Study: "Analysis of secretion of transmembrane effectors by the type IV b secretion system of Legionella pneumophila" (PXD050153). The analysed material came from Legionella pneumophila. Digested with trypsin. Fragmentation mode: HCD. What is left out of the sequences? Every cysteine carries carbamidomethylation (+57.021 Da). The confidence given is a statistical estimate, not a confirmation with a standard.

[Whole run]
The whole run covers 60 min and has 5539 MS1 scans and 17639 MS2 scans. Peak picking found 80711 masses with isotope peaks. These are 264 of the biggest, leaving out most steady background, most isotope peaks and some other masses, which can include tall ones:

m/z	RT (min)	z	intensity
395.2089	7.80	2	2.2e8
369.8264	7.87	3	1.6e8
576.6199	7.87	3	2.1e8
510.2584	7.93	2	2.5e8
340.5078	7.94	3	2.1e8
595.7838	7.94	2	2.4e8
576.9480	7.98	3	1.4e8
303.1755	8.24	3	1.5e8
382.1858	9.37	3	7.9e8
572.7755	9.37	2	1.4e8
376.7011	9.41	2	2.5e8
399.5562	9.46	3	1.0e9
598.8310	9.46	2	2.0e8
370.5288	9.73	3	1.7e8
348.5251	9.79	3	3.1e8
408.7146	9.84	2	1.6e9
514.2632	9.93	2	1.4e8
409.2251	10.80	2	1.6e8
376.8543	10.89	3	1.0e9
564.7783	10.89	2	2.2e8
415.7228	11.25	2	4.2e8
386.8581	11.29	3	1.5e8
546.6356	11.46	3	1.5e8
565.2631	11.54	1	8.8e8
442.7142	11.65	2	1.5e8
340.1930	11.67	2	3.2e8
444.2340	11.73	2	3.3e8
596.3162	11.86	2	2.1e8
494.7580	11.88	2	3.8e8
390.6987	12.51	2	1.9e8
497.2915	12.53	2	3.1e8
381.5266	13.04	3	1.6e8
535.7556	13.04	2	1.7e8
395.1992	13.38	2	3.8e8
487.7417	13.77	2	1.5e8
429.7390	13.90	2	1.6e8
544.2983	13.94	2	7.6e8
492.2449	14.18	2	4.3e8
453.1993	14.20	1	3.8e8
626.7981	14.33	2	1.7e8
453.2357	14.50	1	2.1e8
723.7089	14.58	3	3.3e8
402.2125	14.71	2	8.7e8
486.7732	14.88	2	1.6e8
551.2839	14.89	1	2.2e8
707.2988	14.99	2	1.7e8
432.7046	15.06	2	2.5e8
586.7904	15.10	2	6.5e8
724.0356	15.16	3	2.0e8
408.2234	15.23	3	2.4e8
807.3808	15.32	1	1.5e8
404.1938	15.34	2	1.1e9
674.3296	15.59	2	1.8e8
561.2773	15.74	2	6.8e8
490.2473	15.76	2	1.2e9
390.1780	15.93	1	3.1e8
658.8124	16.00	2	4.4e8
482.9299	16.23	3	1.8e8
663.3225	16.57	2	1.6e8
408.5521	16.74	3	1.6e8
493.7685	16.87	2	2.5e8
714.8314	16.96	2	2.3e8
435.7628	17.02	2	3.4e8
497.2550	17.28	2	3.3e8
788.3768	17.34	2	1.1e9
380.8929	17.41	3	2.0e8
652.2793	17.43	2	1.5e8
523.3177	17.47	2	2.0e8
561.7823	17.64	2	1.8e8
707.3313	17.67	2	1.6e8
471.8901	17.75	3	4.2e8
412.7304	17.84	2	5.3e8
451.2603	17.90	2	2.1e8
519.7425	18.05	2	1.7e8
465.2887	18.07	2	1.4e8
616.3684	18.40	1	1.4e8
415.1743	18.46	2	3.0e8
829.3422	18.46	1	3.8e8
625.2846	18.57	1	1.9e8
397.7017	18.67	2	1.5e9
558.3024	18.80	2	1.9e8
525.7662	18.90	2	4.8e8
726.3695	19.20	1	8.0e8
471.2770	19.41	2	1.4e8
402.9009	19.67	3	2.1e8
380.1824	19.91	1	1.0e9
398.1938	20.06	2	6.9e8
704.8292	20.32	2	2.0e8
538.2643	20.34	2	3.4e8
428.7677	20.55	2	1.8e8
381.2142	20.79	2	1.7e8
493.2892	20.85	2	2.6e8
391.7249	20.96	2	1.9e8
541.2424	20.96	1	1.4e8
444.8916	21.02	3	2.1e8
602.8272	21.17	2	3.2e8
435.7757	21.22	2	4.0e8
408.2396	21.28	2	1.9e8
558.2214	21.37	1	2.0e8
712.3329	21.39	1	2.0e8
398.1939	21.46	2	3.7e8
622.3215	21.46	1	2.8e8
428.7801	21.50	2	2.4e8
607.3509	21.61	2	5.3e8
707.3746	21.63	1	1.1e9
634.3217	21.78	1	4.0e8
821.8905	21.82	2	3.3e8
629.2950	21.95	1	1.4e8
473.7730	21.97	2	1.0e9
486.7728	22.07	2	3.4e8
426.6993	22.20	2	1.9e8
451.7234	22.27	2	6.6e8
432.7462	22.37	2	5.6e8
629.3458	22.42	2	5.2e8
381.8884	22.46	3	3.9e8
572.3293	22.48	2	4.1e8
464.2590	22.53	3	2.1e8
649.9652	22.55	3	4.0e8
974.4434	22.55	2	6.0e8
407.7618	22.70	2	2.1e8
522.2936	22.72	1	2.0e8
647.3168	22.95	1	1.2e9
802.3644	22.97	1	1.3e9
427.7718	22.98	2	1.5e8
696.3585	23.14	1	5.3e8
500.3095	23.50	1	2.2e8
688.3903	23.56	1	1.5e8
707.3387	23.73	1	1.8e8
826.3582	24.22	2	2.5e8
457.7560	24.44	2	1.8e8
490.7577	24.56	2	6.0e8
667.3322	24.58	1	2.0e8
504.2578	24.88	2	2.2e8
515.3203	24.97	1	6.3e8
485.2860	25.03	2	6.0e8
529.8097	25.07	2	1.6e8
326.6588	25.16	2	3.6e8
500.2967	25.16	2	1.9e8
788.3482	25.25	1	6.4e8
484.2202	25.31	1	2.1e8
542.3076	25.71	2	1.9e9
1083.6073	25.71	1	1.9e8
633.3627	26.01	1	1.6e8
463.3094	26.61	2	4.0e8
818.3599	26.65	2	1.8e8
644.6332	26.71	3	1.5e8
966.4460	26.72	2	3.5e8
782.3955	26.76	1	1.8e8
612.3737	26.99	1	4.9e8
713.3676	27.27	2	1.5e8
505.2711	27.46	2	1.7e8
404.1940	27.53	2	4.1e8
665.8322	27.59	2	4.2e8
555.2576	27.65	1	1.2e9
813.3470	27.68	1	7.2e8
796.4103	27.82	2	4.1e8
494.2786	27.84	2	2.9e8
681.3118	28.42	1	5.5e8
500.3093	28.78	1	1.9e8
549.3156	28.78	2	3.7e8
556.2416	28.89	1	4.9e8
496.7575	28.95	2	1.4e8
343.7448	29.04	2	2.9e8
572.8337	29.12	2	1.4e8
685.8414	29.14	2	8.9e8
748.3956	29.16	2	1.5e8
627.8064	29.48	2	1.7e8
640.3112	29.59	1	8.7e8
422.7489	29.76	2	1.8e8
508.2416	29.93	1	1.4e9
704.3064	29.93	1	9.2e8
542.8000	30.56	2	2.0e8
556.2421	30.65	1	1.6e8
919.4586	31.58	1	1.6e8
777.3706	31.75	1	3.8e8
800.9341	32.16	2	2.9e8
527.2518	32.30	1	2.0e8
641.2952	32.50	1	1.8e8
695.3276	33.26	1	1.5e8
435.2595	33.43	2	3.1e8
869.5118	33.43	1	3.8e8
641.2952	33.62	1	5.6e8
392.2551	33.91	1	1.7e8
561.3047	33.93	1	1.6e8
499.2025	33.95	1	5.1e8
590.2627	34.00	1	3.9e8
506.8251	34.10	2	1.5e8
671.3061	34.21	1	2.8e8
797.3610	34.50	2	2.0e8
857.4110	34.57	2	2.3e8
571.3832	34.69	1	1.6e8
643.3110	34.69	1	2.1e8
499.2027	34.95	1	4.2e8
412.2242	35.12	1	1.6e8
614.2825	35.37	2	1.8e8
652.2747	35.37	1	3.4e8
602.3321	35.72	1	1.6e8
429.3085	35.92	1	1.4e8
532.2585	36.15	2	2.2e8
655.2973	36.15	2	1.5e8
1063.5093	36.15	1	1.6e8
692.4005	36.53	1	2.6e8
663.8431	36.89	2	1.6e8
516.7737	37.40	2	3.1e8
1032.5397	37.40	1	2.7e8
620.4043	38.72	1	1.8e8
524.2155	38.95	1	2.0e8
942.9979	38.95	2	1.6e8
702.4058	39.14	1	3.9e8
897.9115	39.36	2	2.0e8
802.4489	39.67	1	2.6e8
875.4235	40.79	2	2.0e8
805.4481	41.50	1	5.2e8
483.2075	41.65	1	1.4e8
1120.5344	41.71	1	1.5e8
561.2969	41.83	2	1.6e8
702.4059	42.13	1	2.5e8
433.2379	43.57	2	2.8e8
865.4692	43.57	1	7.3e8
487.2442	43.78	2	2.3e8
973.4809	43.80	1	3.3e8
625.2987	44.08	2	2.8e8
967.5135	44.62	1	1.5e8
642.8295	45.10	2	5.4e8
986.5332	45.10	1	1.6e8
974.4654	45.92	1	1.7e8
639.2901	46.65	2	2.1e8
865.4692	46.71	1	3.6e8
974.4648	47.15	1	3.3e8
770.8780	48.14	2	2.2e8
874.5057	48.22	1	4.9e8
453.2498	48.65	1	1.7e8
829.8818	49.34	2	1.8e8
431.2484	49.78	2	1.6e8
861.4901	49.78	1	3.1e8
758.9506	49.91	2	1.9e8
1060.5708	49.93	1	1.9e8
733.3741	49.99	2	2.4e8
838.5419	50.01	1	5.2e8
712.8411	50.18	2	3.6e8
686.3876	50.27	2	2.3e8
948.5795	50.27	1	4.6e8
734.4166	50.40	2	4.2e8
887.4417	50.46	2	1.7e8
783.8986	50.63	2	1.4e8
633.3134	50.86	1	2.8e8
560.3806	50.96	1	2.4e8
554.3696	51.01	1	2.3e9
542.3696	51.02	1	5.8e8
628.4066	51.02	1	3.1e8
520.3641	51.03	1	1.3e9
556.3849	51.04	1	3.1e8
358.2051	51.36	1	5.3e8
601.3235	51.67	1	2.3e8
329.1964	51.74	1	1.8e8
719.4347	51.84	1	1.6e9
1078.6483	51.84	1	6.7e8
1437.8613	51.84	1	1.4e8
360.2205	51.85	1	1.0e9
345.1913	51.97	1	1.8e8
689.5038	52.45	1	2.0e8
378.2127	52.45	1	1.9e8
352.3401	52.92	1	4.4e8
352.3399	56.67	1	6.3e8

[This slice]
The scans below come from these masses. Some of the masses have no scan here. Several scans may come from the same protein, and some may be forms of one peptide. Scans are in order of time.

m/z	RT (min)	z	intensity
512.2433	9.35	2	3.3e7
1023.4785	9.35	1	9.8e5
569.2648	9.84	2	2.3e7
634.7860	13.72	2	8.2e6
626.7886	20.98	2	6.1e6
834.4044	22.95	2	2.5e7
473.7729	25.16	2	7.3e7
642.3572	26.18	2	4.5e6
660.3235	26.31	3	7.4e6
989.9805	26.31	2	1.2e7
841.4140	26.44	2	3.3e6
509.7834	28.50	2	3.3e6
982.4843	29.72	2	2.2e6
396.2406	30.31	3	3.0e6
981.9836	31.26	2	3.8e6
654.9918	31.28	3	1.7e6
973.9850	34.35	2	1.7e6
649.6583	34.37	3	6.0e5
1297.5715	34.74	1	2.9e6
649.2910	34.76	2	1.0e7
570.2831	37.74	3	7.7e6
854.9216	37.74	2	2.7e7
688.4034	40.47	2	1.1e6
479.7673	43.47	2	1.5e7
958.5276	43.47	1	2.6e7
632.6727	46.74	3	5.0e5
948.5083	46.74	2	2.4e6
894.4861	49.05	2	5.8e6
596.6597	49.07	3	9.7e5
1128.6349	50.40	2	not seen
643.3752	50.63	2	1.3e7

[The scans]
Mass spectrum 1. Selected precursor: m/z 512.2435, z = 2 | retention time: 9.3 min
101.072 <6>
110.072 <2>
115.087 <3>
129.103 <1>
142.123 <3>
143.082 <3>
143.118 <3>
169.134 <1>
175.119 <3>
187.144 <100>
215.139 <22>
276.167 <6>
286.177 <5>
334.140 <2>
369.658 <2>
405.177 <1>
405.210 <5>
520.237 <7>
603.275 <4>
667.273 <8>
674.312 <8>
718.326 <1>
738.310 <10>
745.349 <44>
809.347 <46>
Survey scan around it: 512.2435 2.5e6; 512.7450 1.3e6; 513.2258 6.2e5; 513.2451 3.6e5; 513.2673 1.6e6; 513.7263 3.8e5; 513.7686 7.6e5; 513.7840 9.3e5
Possible peptides:
#1 TIAAM[Oxidation]DETR - 0.99
Protein: Helix-turn-helix domain-containing protein (JBJ86_03145, A0AAN5SZX5)
Peaks accounted for: 187.144 [a2], 809.347 [y7], 745.349 [y7-CH4SO], 215.139 [b2], 738.310 [y6], 674.312 [y6-CH4SO], 667.273 [y5], 520.237 [y4], 276.167 [y2], 286.177 [b3], 405.210 [y3], 603.275 [y5-CH4SO], 175.119 [y1], 115.087 [internal-AA-CO], 143.082 [internal-AA], 334.140 [y5 2+], 369.658 [y6 2+], 405.177 [y7 2+]

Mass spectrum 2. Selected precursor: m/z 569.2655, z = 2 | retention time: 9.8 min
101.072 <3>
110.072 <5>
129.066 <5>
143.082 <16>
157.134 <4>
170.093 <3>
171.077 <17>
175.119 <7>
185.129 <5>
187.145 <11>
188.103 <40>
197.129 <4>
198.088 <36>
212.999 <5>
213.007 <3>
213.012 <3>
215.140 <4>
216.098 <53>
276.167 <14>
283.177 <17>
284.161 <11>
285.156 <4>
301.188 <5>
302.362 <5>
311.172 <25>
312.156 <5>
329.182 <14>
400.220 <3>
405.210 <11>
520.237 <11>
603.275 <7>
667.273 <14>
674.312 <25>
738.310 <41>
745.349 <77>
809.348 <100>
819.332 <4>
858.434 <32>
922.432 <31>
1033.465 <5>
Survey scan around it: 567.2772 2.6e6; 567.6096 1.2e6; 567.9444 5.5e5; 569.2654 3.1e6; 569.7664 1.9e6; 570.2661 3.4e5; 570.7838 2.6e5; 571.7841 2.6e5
Compared with scan 1, this peptide measures about 114.04 Da heavier. Recurring here: that scan's y1, y2, y3, y4, y5, y6 and y7. Moved by the same mass: scan 1's b2 to 329.182 (b3 here), b3 to 400.220 (b4 here).
Possible peptides:
#1 NTIAAM[Oxidation]DETR - 0.99
Protein: Helix-turn-helix domain-containing protein (JBJ86_03145, A0AAN5SZX5)
Peaks accounted for: 809.348 [y7], 745.349 [y7-CH4SO], 216.098 [b2], 738.310 [y6], 188.103 [a2], 198.088 [b2-H2O], 858.434 [y8-CH4SO], 922.432 [y8], 674.312 [y6-CH4SO], 311.172 [b3-H2O], 143.082 [internal-AA], 329.182 [b3], 276.167 [y2], 667.273 [y5], 187.145 [internal-TI-CO], 405.210 [y3], 520.237 [y4], 603.275 [y5-CH4SO], 175.119 [y1], 312.156 [b3-NH3], 301.188 [a3], 185.129 [internal-IA], 215.140 [internal-TI], 157.134 [internal-IA-CO], 197.129 [internal-TI-H2O], 400.220 [b4]

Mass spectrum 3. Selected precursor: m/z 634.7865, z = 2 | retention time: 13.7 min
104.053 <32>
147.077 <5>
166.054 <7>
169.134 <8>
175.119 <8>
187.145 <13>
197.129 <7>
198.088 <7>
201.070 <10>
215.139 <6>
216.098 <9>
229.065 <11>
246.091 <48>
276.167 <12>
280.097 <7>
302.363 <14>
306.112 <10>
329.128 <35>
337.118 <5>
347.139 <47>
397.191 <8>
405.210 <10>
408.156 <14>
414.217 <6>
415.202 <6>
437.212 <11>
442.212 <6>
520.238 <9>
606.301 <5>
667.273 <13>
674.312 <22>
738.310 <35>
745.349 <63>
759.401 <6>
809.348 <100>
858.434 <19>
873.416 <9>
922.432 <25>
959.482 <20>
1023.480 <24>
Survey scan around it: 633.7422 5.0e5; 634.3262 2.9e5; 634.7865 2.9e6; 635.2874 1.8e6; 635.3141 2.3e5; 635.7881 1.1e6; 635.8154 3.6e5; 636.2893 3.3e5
Against scan 2, this peptide measures about 131.04 Da heavier. Shared peaks include scan 2's y1, y2, y3, y4, y5, y6, y7 and y8. Moved by the same mass: that scan's b2 to 347.139 (b3 here).
Possible peptides:
#1 MNTIAAM[Oxidation]DETR - 0.99
Protein: Helix-turn-helix domain-containing protein (JBJ86_03145, A0AAN5SZX5)
Peaks accounted for: 809.348 [y7], 745.349 [y7-CH4SO], 246.091 [b2], 347.139 [b3], 738.310 [y6], 329.128 [b3-H2O], 104.053 [M immonium], 922.432 [y8], 1023.480 [y9], 674.312 [y6-CH4SO], 959.482 [y9-CH4SO], 858.434 [y8-CH4SO], 667.273 [y5], 187.145 [internal-TI-CO], 276.167 [y2], 229.065 [b2-NH3], 405.210 [y3], 520.238 [y4], 216.098 [internal-NT], 175.119 [y1], 197.129 [internal-TI-H2O], 198.088 [internal-NT-H2O], 442.212 [b4-H2O], 215.139 [internal-TI]

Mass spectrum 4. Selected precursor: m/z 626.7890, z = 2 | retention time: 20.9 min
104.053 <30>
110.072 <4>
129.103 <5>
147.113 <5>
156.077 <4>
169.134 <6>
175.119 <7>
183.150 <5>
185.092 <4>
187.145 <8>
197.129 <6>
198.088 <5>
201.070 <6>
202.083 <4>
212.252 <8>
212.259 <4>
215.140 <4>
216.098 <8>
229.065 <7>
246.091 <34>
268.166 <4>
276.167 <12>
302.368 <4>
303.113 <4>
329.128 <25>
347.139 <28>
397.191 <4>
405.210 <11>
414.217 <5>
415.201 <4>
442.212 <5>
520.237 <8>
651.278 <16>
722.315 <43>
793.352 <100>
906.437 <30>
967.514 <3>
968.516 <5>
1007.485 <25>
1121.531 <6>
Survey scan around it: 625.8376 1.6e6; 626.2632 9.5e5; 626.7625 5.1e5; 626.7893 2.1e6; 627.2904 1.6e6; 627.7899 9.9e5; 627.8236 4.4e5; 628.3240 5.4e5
Relative to scan 3, the neutral mass is about 16.00 Da lighter. Recurring here: that scan's b2, b3, y1, y2, y3 and y4. Shifted by that mass: that scan's y5 to 651.278, y6 to 722.315, y7 to 793.352, y8 to 906.437, y9 to 1007.485.
Possible peptides:
#1 MNTIAAMDETR - 0.99
Protein: Helix-turn-helix domain-containing protein (JBJ86_03145, A0AAN5SZX5)
Peaks accounted for: 793.352 [y7], 722.315 [y6], 246.091 [b2], 104.053 [M immonium], 906.437 [y8], 347.139 [b3], 329.128 [b3-H2O], 1007.485 [y9], 651.278 [y5], 276.167 [y2], 405.210 [y3], 216.098 [internal-NT], 520.237 [y4], 187.145 [internal-TI-CO], 229.065 [b2-NH3], 175.119 [y1], 1121.531 [y10], 197.129 [internal-TI-H2O], 442.212 [b4-H2O], 198.088 [internal-NT-H2O], 215.140 [internal-TI]

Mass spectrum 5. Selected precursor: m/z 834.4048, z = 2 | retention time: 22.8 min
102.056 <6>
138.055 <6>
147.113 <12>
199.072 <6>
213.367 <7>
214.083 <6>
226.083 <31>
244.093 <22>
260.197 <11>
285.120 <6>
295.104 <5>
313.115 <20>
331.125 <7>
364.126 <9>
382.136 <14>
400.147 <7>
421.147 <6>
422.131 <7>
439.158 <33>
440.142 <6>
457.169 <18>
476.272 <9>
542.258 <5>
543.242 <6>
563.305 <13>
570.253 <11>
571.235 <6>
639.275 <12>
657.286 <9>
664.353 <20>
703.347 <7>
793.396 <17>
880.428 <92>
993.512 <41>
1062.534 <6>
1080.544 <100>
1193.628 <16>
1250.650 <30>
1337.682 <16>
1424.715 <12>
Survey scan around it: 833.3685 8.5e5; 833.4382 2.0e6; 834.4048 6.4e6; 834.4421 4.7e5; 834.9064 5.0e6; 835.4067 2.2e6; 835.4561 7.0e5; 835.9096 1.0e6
Possible peptides:
#1 ENSSGLSISETSSEIK - 0.99
Protein: Helix-turn-helix domain-containing protein (JBJ86_03145, A0AAN5SZX5)
Peaks accounted for: 1080.544 [y10], 880.428 [y8], 993.512 [y9], 226.083 [b2-H2O], 1250.650 [y12], 244.093 [b2], 664.353 [y6], 313.115 [b3-H2O], 457.169 [b5-H2O], 793.396 [y7], 1337.682 [y13], 1193.628 [y11], 563.305 [y5], 147.113 [y1], 1424.715 [y14], 260.197 [y2], 570.253 [b6-H2O], 657.286 [b7-H2O], 476.272 [y4], 331.125 [b3], 400.147 [b4-H2O], 1062.534 [y10-H2O], 102.056 [a1], 571.235 [b6-NH3]

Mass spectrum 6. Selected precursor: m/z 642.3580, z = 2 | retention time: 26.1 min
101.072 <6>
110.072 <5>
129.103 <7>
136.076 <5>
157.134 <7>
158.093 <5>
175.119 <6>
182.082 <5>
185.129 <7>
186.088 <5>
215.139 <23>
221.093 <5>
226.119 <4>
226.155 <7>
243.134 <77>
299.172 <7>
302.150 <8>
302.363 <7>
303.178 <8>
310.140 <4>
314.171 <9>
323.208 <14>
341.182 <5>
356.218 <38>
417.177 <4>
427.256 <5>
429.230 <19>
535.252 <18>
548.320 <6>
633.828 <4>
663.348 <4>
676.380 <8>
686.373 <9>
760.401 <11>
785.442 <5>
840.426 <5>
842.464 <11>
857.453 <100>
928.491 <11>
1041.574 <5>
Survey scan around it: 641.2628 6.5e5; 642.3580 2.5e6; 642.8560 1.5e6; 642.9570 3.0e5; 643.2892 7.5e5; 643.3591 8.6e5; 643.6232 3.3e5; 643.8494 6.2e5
Possible peptides: none found

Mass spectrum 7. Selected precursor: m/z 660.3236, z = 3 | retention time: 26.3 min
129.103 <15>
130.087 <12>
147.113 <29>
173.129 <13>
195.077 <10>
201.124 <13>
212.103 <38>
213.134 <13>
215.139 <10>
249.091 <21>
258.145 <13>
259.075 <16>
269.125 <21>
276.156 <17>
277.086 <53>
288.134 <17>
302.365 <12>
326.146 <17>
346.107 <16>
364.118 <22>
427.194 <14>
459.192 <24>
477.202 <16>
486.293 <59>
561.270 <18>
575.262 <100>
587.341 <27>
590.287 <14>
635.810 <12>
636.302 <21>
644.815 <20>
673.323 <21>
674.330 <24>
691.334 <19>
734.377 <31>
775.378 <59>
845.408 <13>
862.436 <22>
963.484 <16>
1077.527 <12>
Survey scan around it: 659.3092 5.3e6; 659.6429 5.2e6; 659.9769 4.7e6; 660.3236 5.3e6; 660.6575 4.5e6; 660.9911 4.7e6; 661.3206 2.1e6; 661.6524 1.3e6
Possible peptides:
#1 M[Oxidation]ESLLTPNNTQM[Oxidation]TPLEK - 0.99
Protein: Helix-turn-helix domain-containing protein (JBJ86_03145, A0AAN5SZX5)
Peaks accounted for: 486.293 [y4], 277.086 [b2], 212.103 [internal-PN], 734.377 [y6], 147.113 [y1], 587.341 [y5], 459.192 [b4-H2O], 364.118 [b3], 862.436 [y7], 249.091 [a2], 673.323 [b6-H2O], 636.302 [y11-NH3 2+], 644.815 [y11 2+], 691.334 [b6], 276.156 [y2], 326.146 [internal-PNN], 346.107 [b3-H2O], 963.484 [y8], 477.202 [b4], 259.075 [b2-H2O], 129.103 [y1-H2O], 590.287 [b5], 427.194 [internal-TPNN], 173.129 [internal-SL-CO], 845.408 [y7-NH3], 258.145 [y2-H2O], 201.124 [internal-SL], 130.087 [y1-NH3], 1077.527 [y9], 635.810 [y11-H2O 2+], 215.139 [internal-LT]

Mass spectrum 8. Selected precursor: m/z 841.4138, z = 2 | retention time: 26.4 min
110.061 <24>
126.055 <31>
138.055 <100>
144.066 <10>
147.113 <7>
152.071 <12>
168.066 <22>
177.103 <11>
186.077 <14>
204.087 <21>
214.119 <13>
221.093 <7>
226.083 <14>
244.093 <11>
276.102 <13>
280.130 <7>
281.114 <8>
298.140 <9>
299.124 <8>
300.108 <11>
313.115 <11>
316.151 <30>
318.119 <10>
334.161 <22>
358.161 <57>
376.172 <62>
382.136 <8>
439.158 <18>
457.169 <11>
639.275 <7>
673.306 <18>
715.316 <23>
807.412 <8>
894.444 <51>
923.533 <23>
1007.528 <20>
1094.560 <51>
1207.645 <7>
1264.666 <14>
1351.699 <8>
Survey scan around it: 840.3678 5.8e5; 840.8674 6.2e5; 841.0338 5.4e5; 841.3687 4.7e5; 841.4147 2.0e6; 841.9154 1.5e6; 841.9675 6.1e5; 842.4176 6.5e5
Possible peptides:
#1 ENSSGLSISETSTEIK - 0.45
#2 ENSSGLSISETTSEIK - 0.40
More than one peptide fits the precursor and some of the fragments.
Peaks accounted for (best match): 894.444 [y8], 1094.560 [y10], 1007.528 [y9], 1264.666 [y12], 226.083 [b2-H2O], 313.115 [b3-H2O], 457.169 [b5-H2O], 244.093 [b2], 807.412 [y7], 1351.699 [y13], 1207.645 [y11], 147.113 [y1]

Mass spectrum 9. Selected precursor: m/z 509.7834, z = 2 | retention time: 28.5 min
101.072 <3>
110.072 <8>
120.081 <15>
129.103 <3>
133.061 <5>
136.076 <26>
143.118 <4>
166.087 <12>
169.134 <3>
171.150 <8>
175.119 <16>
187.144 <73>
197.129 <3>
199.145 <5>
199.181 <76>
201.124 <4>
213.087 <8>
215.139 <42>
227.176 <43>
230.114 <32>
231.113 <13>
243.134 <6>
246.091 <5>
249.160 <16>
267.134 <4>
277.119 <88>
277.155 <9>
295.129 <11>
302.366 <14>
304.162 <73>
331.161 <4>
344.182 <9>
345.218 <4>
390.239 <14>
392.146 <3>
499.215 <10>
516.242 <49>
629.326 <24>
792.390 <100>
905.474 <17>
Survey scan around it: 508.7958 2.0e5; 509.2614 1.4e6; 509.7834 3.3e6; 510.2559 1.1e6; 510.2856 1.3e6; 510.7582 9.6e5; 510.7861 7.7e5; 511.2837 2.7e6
Possible peptides:
#1 ILYLPDER - 0.99
Protein: Peptide deformylase (def_4, A0A128NM93)
Peaks accounted for: 792.390 [y6], 199.181 [a2], 304.162 [y2], 516.242 [y4], 227.176 [b2], 136.076 [Y immonium], 629.326 [y5], 905.474 [y7], 175.119 [y1], 249.160 [internal-LY-CO], 390.239 [b3], 499.215 [y4-NH3], 277.155 [internal-LY], 213.087 [internal-PD]

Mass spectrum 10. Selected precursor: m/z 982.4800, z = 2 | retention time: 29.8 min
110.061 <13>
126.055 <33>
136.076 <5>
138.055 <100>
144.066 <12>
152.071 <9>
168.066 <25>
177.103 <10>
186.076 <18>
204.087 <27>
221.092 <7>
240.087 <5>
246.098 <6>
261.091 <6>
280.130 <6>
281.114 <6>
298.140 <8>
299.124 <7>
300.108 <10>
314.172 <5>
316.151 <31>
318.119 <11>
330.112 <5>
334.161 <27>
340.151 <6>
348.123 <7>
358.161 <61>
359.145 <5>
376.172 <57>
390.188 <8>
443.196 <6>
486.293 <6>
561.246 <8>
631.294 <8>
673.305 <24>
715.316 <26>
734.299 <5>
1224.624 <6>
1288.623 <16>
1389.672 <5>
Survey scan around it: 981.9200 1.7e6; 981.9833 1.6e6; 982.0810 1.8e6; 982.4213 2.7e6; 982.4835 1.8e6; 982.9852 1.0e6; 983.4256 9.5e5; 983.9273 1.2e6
Possible peptides:
#1 MESLLTPNNTQM[Oxidation]TPLEK via the M+1 peak - 0.90
Protein: Helix-turn-helix domain-containing protein (JBJ86_03145, A0AAN5SZX5)
Peaks accounted for: 1288.623 [y11], 348.123 [b3], 1224.624 [y11-CH4SO], 486.293 [y4], 261.091 [b2], 443.196 [b4-H2O], 1389.672 [y12], 330.112 [b3-H2O]

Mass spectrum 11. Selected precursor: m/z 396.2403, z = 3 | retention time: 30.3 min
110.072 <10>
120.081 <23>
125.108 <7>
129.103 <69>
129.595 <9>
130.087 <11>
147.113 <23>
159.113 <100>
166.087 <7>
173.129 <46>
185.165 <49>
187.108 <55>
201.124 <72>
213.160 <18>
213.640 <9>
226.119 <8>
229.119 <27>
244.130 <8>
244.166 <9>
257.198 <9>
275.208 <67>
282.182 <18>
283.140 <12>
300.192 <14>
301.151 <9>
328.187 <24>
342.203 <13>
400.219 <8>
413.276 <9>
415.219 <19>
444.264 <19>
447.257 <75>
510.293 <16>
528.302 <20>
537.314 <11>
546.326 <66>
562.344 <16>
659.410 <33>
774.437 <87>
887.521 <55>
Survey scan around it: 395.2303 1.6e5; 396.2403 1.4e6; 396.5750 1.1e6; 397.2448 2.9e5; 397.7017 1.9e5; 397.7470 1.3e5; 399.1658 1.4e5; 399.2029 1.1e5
Possible peptides:
#1 LSVIDIVGDKK - 0.98
Protein: Peptide deformylase (def_4, A0A128NM93)
Peaks accounted for: 774.437 [y7], 447.257 [y4], 201.124 [b2], 129.103 [y1-H2O], 275.208 [y2], 546.326 [y5], 887.521 [y8], 187.108 [y3-NH3 2+], 185.165 [internal-VI-CO], 173.129 [a2], 659.410 [y6], 229.119 [internal-ID], 328.187 [internal-VID], 147.113 [y1], 528.302 [b5], 415.219 [internal-SVID], 444.264 [y8 2+], 282.182 [b3-H2O], 213.160 [internal-VI], 510.293 [b5-H2O], 300.192 [b3], 342.203 [internal-IDI], 130.087 [y1-NH3], 537.314 [y10 2+], 301.151 [internal-GDK], 129.595 [y2-NH3 2+], 257.198 [y2-H2O], 413.276 [b4], 400.219 [internal-VGDK], 244.130 [internal-DK]

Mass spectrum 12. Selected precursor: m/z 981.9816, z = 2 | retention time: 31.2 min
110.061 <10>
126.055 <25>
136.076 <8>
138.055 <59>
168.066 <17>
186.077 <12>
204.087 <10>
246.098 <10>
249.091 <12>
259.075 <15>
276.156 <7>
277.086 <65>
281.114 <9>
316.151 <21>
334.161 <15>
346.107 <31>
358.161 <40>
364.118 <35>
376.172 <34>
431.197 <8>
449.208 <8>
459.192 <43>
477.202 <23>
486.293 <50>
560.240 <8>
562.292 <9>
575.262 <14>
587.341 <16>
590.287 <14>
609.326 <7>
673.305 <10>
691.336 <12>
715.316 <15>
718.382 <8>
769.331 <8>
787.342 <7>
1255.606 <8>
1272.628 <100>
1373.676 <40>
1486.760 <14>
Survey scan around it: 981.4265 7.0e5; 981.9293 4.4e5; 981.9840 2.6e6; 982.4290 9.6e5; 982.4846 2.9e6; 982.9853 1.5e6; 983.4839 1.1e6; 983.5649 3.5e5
Compared with scan 7, this peptide measures about 16.00 Da lighter. Shared peaks include scan 7's b2, b3, b4, b5, b6, y2, y4 and y5. Shifted by that mass: scan 7's y6 to 718.382.
Possible peptides:
#1 M[Oxidation]ESLLTPNNTQMTPLEK - 0.99
Protein: Helix-turn-helix domain-containing protein (JBJ86_03145, A0AAN5SZX5)
Peaks accounted for: 1272.628 [y11], 277.086 [b2], 486.293 [y4], 459.192 [b4-H2O], 1373.676 [y12], 364.118 [b3], 346.107 [b3-H2O], 477.202 [b4], 587.341 [y5], 259.075 [b2-H2O], 1486.760 [y13], 590.287 [b5], 691.336 [b6], 249.091 [a2], 562.292 [a5], 449.208 [a4], 718.382 [y6], 1255.606 [y11-NH3], 276.156 [y2]

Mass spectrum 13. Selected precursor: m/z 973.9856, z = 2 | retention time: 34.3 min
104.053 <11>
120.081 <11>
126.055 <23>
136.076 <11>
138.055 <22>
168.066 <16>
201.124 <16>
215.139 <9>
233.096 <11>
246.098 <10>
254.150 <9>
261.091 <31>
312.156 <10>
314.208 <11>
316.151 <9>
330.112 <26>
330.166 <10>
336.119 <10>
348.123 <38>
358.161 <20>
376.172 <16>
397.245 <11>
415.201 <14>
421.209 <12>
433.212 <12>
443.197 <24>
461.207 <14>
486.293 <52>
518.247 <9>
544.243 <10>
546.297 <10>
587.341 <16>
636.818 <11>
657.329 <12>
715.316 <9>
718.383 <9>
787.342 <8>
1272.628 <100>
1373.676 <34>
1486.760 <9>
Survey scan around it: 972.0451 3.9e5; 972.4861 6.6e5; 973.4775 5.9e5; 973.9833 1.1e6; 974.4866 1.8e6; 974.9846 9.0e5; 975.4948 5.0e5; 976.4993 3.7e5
Compared with scan 12, the neutral mass is about 15.99 Da lighter. Shared peaks include that scan's y4, y5, y6, y11, y12 and y13. Shifted by that mass: that scan's b2 to 261.091, b3 to 348.123, b4 to 461.207.
Possible peptides:
#1 MESLLTPNNTQMTPLEK - 0.99
Protein: Helix-turn-helix domain-containing protein (JBJ86_03145, A0AAN5SZX5)
Peaks accounted for: 1272.628 [y11], 486.293 [y4], 348.123 [b3], 1373.676 [y12], 261.091 [b2], 330.112 [b3-H2O], 443.197 [b4-H2O], 587.341 [y5], 201.124 [internal-SL], 461.207 [b4], 433.212 [a4], 657.329 [b6-H2O], 104.053 [M immonium], 636.818 [y11 2+], 314.208 [internal-SLL], 233.096 [a2], 312.156 [internal-ESL-H2O], 330.166 [internal-ESL], 1486.760 [y13], 215.139 [internal-LT], 718.383 [y6]

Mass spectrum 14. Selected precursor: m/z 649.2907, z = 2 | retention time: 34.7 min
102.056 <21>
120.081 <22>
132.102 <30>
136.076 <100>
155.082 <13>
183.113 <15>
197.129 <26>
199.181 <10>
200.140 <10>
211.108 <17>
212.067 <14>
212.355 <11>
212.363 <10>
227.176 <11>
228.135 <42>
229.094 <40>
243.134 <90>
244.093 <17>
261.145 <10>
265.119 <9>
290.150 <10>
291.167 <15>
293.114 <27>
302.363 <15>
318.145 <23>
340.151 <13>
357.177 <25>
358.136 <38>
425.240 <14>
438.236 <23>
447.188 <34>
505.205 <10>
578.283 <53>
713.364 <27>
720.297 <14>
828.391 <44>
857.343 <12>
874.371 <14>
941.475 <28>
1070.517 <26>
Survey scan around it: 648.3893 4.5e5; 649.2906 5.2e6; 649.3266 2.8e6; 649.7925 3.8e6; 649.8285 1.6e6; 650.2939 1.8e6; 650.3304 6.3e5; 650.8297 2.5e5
Possible peptides:
#1 NNEFTNPGYEL - 0.99
Protein: Helix-turn-helix domain-containing protein (JBJ86_03145, A0AAN5SZX5)
Peaks accounted for: 136.076 [Y immonium], 243.134 [y2-H2O], 578.283 [y5], 229.094 [b2], 358.136 [b3], 447.188 [internal-PGYE], 132.102 [y1], 293.114 [internal-YE], 318.145 [internal-PGY], 120.081 [F immonium], 102.056 [E immonium], 244.093 [internal-NE], 720.297 [b6], 874.371 [b8], 212.067 [b2-NH3], 155.082 [internal-PG], 857.343 [b8-NH3], 505.205 [b4], 261.145 [y2], 265.119 [internal-YE-CO]

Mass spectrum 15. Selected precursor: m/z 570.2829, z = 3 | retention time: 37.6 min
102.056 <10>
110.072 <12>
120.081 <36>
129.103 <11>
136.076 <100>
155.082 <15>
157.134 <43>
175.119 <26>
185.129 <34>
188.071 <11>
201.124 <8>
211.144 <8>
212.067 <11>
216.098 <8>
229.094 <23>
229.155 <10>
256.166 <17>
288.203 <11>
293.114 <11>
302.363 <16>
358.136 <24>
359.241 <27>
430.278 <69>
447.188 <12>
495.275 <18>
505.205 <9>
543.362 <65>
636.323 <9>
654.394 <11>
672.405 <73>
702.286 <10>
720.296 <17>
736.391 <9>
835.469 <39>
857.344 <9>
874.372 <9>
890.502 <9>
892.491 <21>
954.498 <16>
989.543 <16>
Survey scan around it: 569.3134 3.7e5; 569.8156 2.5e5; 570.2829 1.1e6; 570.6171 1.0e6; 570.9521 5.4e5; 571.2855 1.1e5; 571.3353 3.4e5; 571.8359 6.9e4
Compared with scan 14, the neutral mass is about 411.26 Da heavier. Shared peaks include that scan's b2, b3, b4, b6 and b8. Shifted by that mass: that scan's y1 to 543.362 (y5 here), y2 to 672.405 (y6 here), y5 to 989.543 (y9 here).
Possible peptides:
#1 NNEFTNPGYELAALR - 0.99
Protein: Helix-turn-helix domain-containing protein (JBJ86_03145, A0AAN5SZX5)
Peaks accounted for: 136.076 [Y immonium], 672.405 [y6], 430.278 [y4], 543.362 [y5], 157.134 [internal-LA-CO], 835.469 [y7], 120.081 [F immonium], 185.129 [internal-LA], 359.241 [y3], 175.119 [y1], 358.136 [b3], 229.094 [b2], 892.491 [y8], 495.275 [y9 2+], 256.166 [internal-LAA], 720.296 [b6], 989.543 [y9], 155.082 [internal-PG], 447.188 [internal-PGYE], 654.394 [y6-H2O], 293.114 [internal-YE], 212.067 [b2-NH3], 288.203 [y2], 102.056 [E immonium], 702.286 [b6-H2O], 857.344 [b8-NH3], 874.372 [b8], 505.205 [b4], 216.098 [internal-TN]

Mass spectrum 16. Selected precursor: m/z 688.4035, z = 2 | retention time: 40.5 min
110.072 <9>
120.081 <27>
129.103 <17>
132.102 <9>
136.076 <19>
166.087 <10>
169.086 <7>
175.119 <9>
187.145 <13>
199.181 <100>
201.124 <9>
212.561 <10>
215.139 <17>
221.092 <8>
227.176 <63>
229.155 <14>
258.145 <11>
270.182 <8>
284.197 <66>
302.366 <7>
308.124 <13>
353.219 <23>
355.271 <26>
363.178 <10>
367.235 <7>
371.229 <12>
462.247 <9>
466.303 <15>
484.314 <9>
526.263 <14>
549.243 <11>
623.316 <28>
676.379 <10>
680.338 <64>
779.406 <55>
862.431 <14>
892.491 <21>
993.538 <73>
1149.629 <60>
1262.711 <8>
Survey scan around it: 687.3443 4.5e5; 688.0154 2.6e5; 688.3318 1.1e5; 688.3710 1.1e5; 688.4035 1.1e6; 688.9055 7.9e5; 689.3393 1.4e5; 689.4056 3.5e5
Possible peptides:
#1 ILGVTIVGPHAGEL - 0.99
Protein: Mercuric reductase (JBJ86_03060, A0AAN5T0P2)
Peaks accounted for: 199.181 [a2], 993.538 [y10], 284.197 [b3], 680.338 [y7], 227.176 [b2], 1149.629 [y12], 779.406 [y8], 623.316 [y6], 892.491 [y9], 215.139 [internal-TI], 466.303 [b5-H2O], 526.263 [y5], 187.145 [internal-TI-CO], 371.229 [internal-LGVT], 258.145 [internal-GVT], 363.178 [internal-GPHA], 110.072 [H immonium], 484.314 [b5], 132.102 [y1], 201.124 [internal-VT], 1262.711 [y13], 270.182 [internal-LGV], 367.235 [internal-IVGP]

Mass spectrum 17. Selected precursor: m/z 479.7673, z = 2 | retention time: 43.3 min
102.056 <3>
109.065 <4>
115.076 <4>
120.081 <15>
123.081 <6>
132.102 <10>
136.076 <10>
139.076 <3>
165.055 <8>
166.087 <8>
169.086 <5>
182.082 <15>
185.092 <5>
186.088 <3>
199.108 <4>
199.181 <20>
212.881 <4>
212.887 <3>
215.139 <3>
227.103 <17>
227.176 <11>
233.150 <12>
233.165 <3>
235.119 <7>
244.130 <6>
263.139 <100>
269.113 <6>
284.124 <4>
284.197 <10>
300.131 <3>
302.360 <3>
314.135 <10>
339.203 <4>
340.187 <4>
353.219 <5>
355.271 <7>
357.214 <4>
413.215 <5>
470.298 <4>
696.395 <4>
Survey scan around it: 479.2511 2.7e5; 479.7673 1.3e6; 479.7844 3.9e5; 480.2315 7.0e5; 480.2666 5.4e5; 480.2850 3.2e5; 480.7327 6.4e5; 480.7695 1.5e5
Possible peptides:
#1 LLGVSPEPF - 0.98
Protein: Helix-turn-helix domain-containing protein (JBJ86_03145, A0AAN5SZX5)
Peaks accounted for: 263.139 [y2], 199.181 [a2], 227.103 [internal-PE], 120.081 [F immonium], 227.176 [b2], 284.197 [b3], 314.135 [internal-SPE], 166.087 [y1], 244.130 [internal-GVS], 185.092 [internal-SP], 199.108 [internal-PE-CO], 470.298 [b5], 357.214 [internal-LGVS], 696.395 [b7], 102.056 [E immonium]

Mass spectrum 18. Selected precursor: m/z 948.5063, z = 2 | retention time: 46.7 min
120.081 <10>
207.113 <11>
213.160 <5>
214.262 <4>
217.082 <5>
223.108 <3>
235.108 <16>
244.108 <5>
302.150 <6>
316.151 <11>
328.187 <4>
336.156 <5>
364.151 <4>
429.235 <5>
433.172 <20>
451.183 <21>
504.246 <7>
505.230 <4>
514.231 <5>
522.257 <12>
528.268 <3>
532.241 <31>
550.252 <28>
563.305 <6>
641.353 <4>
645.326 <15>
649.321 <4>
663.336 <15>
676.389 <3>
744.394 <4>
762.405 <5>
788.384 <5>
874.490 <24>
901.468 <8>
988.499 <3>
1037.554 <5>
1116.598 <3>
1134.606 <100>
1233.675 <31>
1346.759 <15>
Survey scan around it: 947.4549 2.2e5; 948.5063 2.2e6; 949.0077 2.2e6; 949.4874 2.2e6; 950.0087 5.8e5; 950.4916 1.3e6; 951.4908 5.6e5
Possible peptides:
#1 SFTDVIVPYPTLSEISK - 0.99
Protein: Mercuric reductase (JBJ86_03060, A0AAN5T0P2)
Peaks accounted for: 1134.606 [y10], 532.241 [b5-H2O], 1233.675 [y11], 550.252 [b5], 874.490 [y8], 451.183 [b4], 433.172 [b4-H2O], 235.108 [b2], 663.336 [b6], 645.326 [b6-H2O], 1346.759 [y12], 522.257 [a5], 207.113 [a2], 316.151 [internal-TDV], 120.081 [F immonium], 563.305 [y5], 213.160 [internal-VI], 429.235 [y8-NH3 2+], 1037.554 [y9], 762.405 [b7], 336.156 [b3], 217.082 [internal-TD], 641.353 [internal-PTLSEI], 364.151 [internal-FTD], 328.187 [internal-DVI], 744.394 [b7-H2O], 1116.598 [y10-H2O], 528.268 [internal-PTLSE], 676.389 [y6]

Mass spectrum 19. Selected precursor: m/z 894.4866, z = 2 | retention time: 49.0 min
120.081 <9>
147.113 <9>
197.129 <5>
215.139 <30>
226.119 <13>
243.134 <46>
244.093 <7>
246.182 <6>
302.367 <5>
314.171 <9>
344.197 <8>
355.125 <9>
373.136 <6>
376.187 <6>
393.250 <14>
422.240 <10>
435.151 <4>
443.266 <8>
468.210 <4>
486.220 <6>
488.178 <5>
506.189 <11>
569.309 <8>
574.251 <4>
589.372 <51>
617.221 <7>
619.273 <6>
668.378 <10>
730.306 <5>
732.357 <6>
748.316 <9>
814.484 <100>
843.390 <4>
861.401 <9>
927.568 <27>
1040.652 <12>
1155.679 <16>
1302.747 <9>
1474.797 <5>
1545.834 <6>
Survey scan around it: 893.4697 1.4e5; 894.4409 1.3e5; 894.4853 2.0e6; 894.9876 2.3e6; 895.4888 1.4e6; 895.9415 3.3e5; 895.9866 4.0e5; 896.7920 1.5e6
Possible peptides:
#1 IEAGDFDLLPQPVFVK - 0.99
Protein: Helix-turn-helix domain-containing protein (JBJ86_03145, A0AAN5SZX5)
Peaks accounted for: 814.484 [y7], 589.372 [y5], 243.134 [b2], 215.139 [a2], 927.568 [y8], 1155.679 [y10], 393.250 [y3], 226.119 [internal-PQ], 1040.652 [y9], 668.378 [internal-PQPVFV], 422.240 [internal-PQPV], 314.171 [b3], 147.113 [y1], 748.316 [b7], 1302.747 [y11], 120.081 [F immonium], 861.401 [b8], 443.266 [internal-PVFV], 569.309 [internal-PQPVF], 344.197 [internal-PVF], 244.093 [internal-AGD], 486.220 [b5], 373.136 [internal-EAGD], 1545.834 [y14], 376.187 [internal-FDL], 246.182 [y2], 730.306 [b7-H2O], 197.129 [internal-PV], 1474.797 [y13], 435.151 [internal-GDFD], 843.390 [b8-H2O], 468.210 [b5-H2O]

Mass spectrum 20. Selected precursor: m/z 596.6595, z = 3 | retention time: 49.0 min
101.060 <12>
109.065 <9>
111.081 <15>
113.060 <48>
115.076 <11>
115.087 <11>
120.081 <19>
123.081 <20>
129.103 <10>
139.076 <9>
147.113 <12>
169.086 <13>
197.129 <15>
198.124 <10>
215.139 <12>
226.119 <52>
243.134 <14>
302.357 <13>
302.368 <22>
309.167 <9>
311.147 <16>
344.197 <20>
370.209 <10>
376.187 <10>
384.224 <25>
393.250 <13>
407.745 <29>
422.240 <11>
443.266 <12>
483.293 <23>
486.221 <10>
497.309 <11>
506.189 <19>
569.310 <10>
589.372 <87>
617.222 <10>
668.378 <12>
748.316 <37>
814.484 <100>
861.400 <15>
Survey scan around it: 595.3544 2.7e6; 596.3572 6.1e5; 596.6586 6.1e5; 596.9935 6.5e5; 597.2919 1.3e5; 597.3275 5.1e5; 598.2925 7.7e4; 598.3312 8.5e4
Same neutral mass as scan 19, at another charge and at about the same time. Recurring here: scan 19's b2, b5, b7, b8, y1, y3, y5 and y7.
Possible peptides:
#1 IEAGDFDLLPQPVFVK - 0.99
Protein: Helix-turn-helix domain-containing protein (JBJ86_03145, A0AAN5SZX5)
Peaks accounted for: 814.484 [y7], 589.372 [y5], 226.119 [internal-PQ], 748.316 [b7], 407.745 [y7 2+], 344.197 [internal-PVF], 120.081 [F immonium], 861.400 [b8], 197.129 [y3 2+], 243.134 [b2], 393.250 [y3], 443.266 [internal-PVFV], 147.113 [y1], 668.378 [internal-PQPVFV], 215.139 [a2], 422.240 [internal-PQPV], 129.103 [y1-H2O], 198.124 [internal-PQ-CO], 569.310 [internal-PQPVF], 486.221 [b5], 376.187 [internal-FDL]

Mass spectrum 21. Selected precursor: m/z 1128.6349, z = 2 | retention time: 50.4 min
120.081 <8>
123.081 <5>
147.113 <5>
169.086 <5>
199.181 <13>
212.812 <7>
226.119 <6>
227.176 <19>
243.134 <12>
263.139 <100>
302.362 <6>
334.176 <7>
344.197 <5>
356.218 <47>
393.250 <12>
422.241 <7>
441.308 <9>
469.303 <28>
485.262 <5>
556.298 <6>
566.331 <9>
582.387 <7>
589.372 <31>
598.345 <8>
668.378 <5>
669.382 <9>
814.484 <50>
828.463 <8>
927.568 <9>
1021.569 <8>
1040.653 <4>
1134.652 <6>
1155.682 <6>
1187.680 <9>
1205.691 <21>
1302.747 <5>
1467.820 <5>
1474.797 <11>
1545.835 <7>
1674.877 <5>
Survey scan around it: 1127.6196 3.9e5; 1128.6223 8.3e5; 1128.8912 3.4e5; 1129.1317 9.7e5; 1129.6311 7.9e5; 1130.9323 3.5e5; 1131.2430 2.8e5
Relative to scan 19, this peptide measures about 468.30 Da heavier. Shared peaks include that scan's y5, y7, y8, y9, y10, y11, y13 and y14.
Possible peptides:
#1 IIELIEAGDFDLLPQPVFVK - 0.99
Protein: Helix-turn-helix domain-containing protein (JBJ86_03145, A0AAN5SZX5)
Peaks accounted for: 814.484 [y7], 356.218 [b3], 589.372 [y5], 469.303 [b4], 227.176 [b2], 199.181 [a2], 243.134 [internal-IE], 393.250 [y3], 1474.797 [y13], 927.568 [y8], 441.308 [a4], 120.081 [F immonium], 582.387 [b5], 422.241 [internal-PQPV], 1545.835 [y14], 1155.682 [y10], 226.119 [internal-PQ], 1674.877 [y15], 344.197 [internal-PVF], 147.113 [y1], 668.378 [internal-PQPVFV], 485.262 [internal-ELIE], 1302.747 [y11], 1040.653 [y9]

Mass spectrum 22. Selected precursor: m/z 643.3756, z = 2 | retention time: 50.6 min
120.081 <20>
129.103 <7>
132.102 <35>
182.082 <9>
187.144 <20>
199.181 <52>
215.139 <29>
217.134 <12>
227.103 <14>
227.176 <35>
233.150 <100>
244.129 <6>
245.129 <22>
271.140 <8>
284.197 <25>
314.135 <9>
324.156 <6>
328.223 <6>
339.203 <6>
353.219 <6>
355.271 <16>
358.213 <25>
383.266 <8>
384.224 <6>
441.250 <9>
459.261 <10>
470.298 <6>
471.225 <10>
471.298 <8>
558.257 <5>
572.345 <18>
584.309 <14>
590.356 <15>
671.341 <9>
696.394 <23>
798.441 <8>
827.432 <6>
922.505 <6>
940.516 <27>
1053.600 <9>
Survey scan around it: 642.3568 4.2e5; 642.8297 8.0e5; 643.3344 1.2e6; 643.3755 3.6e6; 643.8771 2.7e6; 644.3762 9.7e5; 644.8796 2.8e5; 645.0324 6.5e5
Compared with scan 17, the neutral mass is about 327.22 Da heavier. The peaks in common include scan 17's b2, b3, b5 and b7. Moved by the same mass: that scan's y2 to 590.356 (y5 here).
Possible peptides:
#1 LLGVSPEPFLTL - 0.99
Protein: Helix-turn-helix domain-containing protein (JBJ86_03145, A0AAN5SZX5)
Peaks accounted for: 233.150 [y2], 199.181 [a2], 132.102 [y1], 227.176 [b2], 215.139 [y2-H2O], 940.516 [b9], 358.213 [internal-PFL], 284.197 [b3], 696.394 [b7], 245.129 [internal-PF], 120.081 [F immonium], 572.345 [y5-H2O], 355.271 [a4], 590.356 [y5], 584.309 [internal-PEPFL], 227.103 [internal-PE], 217.134 [internal-PF-CO], 471.225 [internal-PEPF], 459.261 [internal-PFLT], 314.135 [internal-SPE], 1053.600 [b10], 798.441 [y7-H2O], 383.266 [b4], 922.505 [b9-H2O], 470.298 [b5], 324.156 [internal-PEP], 244.129 [internal-GVS], 328.223 [y3-H2O]

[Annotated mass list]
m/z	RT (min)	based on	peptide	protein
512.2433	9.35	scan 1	TIAAM[Oxidation]DETR	Helix-turn-helix domain-containing protein (A0AAN5SZX5)
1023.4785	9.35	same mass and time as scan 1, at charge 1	TIAAM[Oxidation]DETR	Helix-turn-helix domain-containing protein (A0AAN5SZX5)
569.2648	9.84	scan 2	NTIAAM[Oxidation]DETR	Helix-turn-helix domain-containing protein (A0AAN5SZX5)
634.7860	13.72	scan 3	MNTIAAM[Oxidation]DETR	Helix-turn-helix domain-containing protein (A0AAN5SZX5)
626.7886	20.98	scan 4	MNTIAAMDETR	Helix-turn-helix domain-containing protein (A0AAN5SZX5)
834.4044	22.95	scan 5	ENSSGLSISETSSEIK	Helix-turn-helix domain-containing protein (A0AAN5SZX5)
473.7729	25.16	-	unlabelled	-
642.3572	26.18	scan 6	unlabelled	-
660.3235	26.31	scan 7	M[Oxidation]ESLLTPNNTQM[Oxidation]TPLEK	Helix-turn-helix domain-containing protein (A0AAN5SZX5)
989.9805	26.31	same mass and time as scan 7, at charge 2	M[Oxidation]ESLLTPNNTQM[Oxidation]TPLEK	Helix-turn-helix domain-containing protein (A0AAN5SZX5)
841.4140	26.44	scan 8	ENSSGLSISETSTEIK (only a guess)	-
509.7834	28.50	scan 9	ILYLPDER	Peptide deformylase (A0A128NM93)
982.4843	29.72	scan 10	MESLLTPNNTQM[Oxidation]TPLEK via the M+1 peak	Helix-turn-helix domain-containing protein (A0AAN5SZX5)
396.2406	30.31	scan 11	LSVIDIVGDKK	Peptide deformylase (A0A128NM93)
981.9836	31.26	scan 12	M[Oxidation]ESLLTPNNTQMTPLEK	Helix-turn-helix domain-containing protein (A0AAN5SZX5)
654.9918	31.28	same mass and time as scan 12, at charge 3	M[Oxidation]ESLLTPNNTQMTPLEK	Helix-turn-helix domain-containing protein (A0AAN5SZX5)
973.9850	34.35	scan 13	MESLLTPNNTQMTPLEK	Helix-turn-helix domain-containing protein (A0AAN5SZX5)
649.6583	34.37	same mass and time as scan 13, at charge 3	MESLLTPNNTQMTPLEK	Helix-turn-helix domain-containing protein (A0AAN5SZX5)
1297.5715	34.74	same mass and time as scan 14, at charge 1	NNEFTNPGYEL	Helix-turn-helix domain-containing protein (A0AAN5SZX5)
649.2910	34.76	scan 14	NNEFTNPGYEL	Helix-turn-helix domain-containing protein (A0AAN5SZX5)
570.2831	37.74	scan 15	NNEFTNPGYELAALR	Helix-turn-helix domain-containing protein (A0AAN5SZX5)
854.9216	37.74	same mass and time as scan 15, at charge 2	NNEFTNPGYELAALR	Helix-turn-helix domain-containing protein (A0AAN5SZX5)
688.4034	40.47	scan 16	ILGVTIVGPHAGEL	Mercuric reductase (A0AAN5T0P2)
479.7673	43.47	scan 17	LLGVSPEPF	Helix-turn-helix domain-containing protein (A0AAN5SZX5)
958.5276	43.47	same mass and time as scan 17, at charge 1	LLGVSPEPF	Helix-turn-helix domain-containing protein (A0AAN5SZX5)
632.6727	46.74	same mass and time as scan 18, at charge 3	SFTDVIVPYPTLSEISK	Mercuric reductase (A0AAN5T0P2)
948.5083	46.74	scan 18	SFTDVIVPYPTLSEISK	Mercuric reductase (A0AAN5T0P2)
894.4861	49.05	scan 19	IEAGDFDLLPQPVFVK	Helix-turn-helix domain-containing protein (A0AAN5SZX5)
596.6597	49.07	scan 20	IEAGDFDLLPQPVFVK	Helix-turn-helix domain-containing protein (A0AAN5SZX5)
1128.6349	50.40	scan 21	IIELIEAGDFDLLPQPVFVK	Helix-turn-helix domain-containing protein (A0AAN5SZX5)
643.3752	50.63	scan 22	LLGVSPEPFLTL	Helix-turn-helix domain-containing protein (A0AAN5SZX5)

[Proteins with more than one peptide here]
- Scans 1, 2, 3, 4, 5, 7, 10, 12, 13, 14, 15, 17, 19, 20, 21 and 22: 11 peptides of Helix-turn-helix domain-containing protein (JBJ86_03145, A0AAN5SZX5). These scans cover residues 1-26, 46-65, 74-85, 148-163 and 170-186 of its 189 residues.
- Scans 9 and 11: 2 peptides of Peptide deformylase (def_4, A0A128NM93). These scans cover residues 6-13 and 58-68 of its 170 residues.
- Scans 16 and 18: 2 peptides of Mercuric reductase (JBJ86_03060, A0AAN5T0P2). These scans cover residues 642-655 and 671-687 of its 714 residues.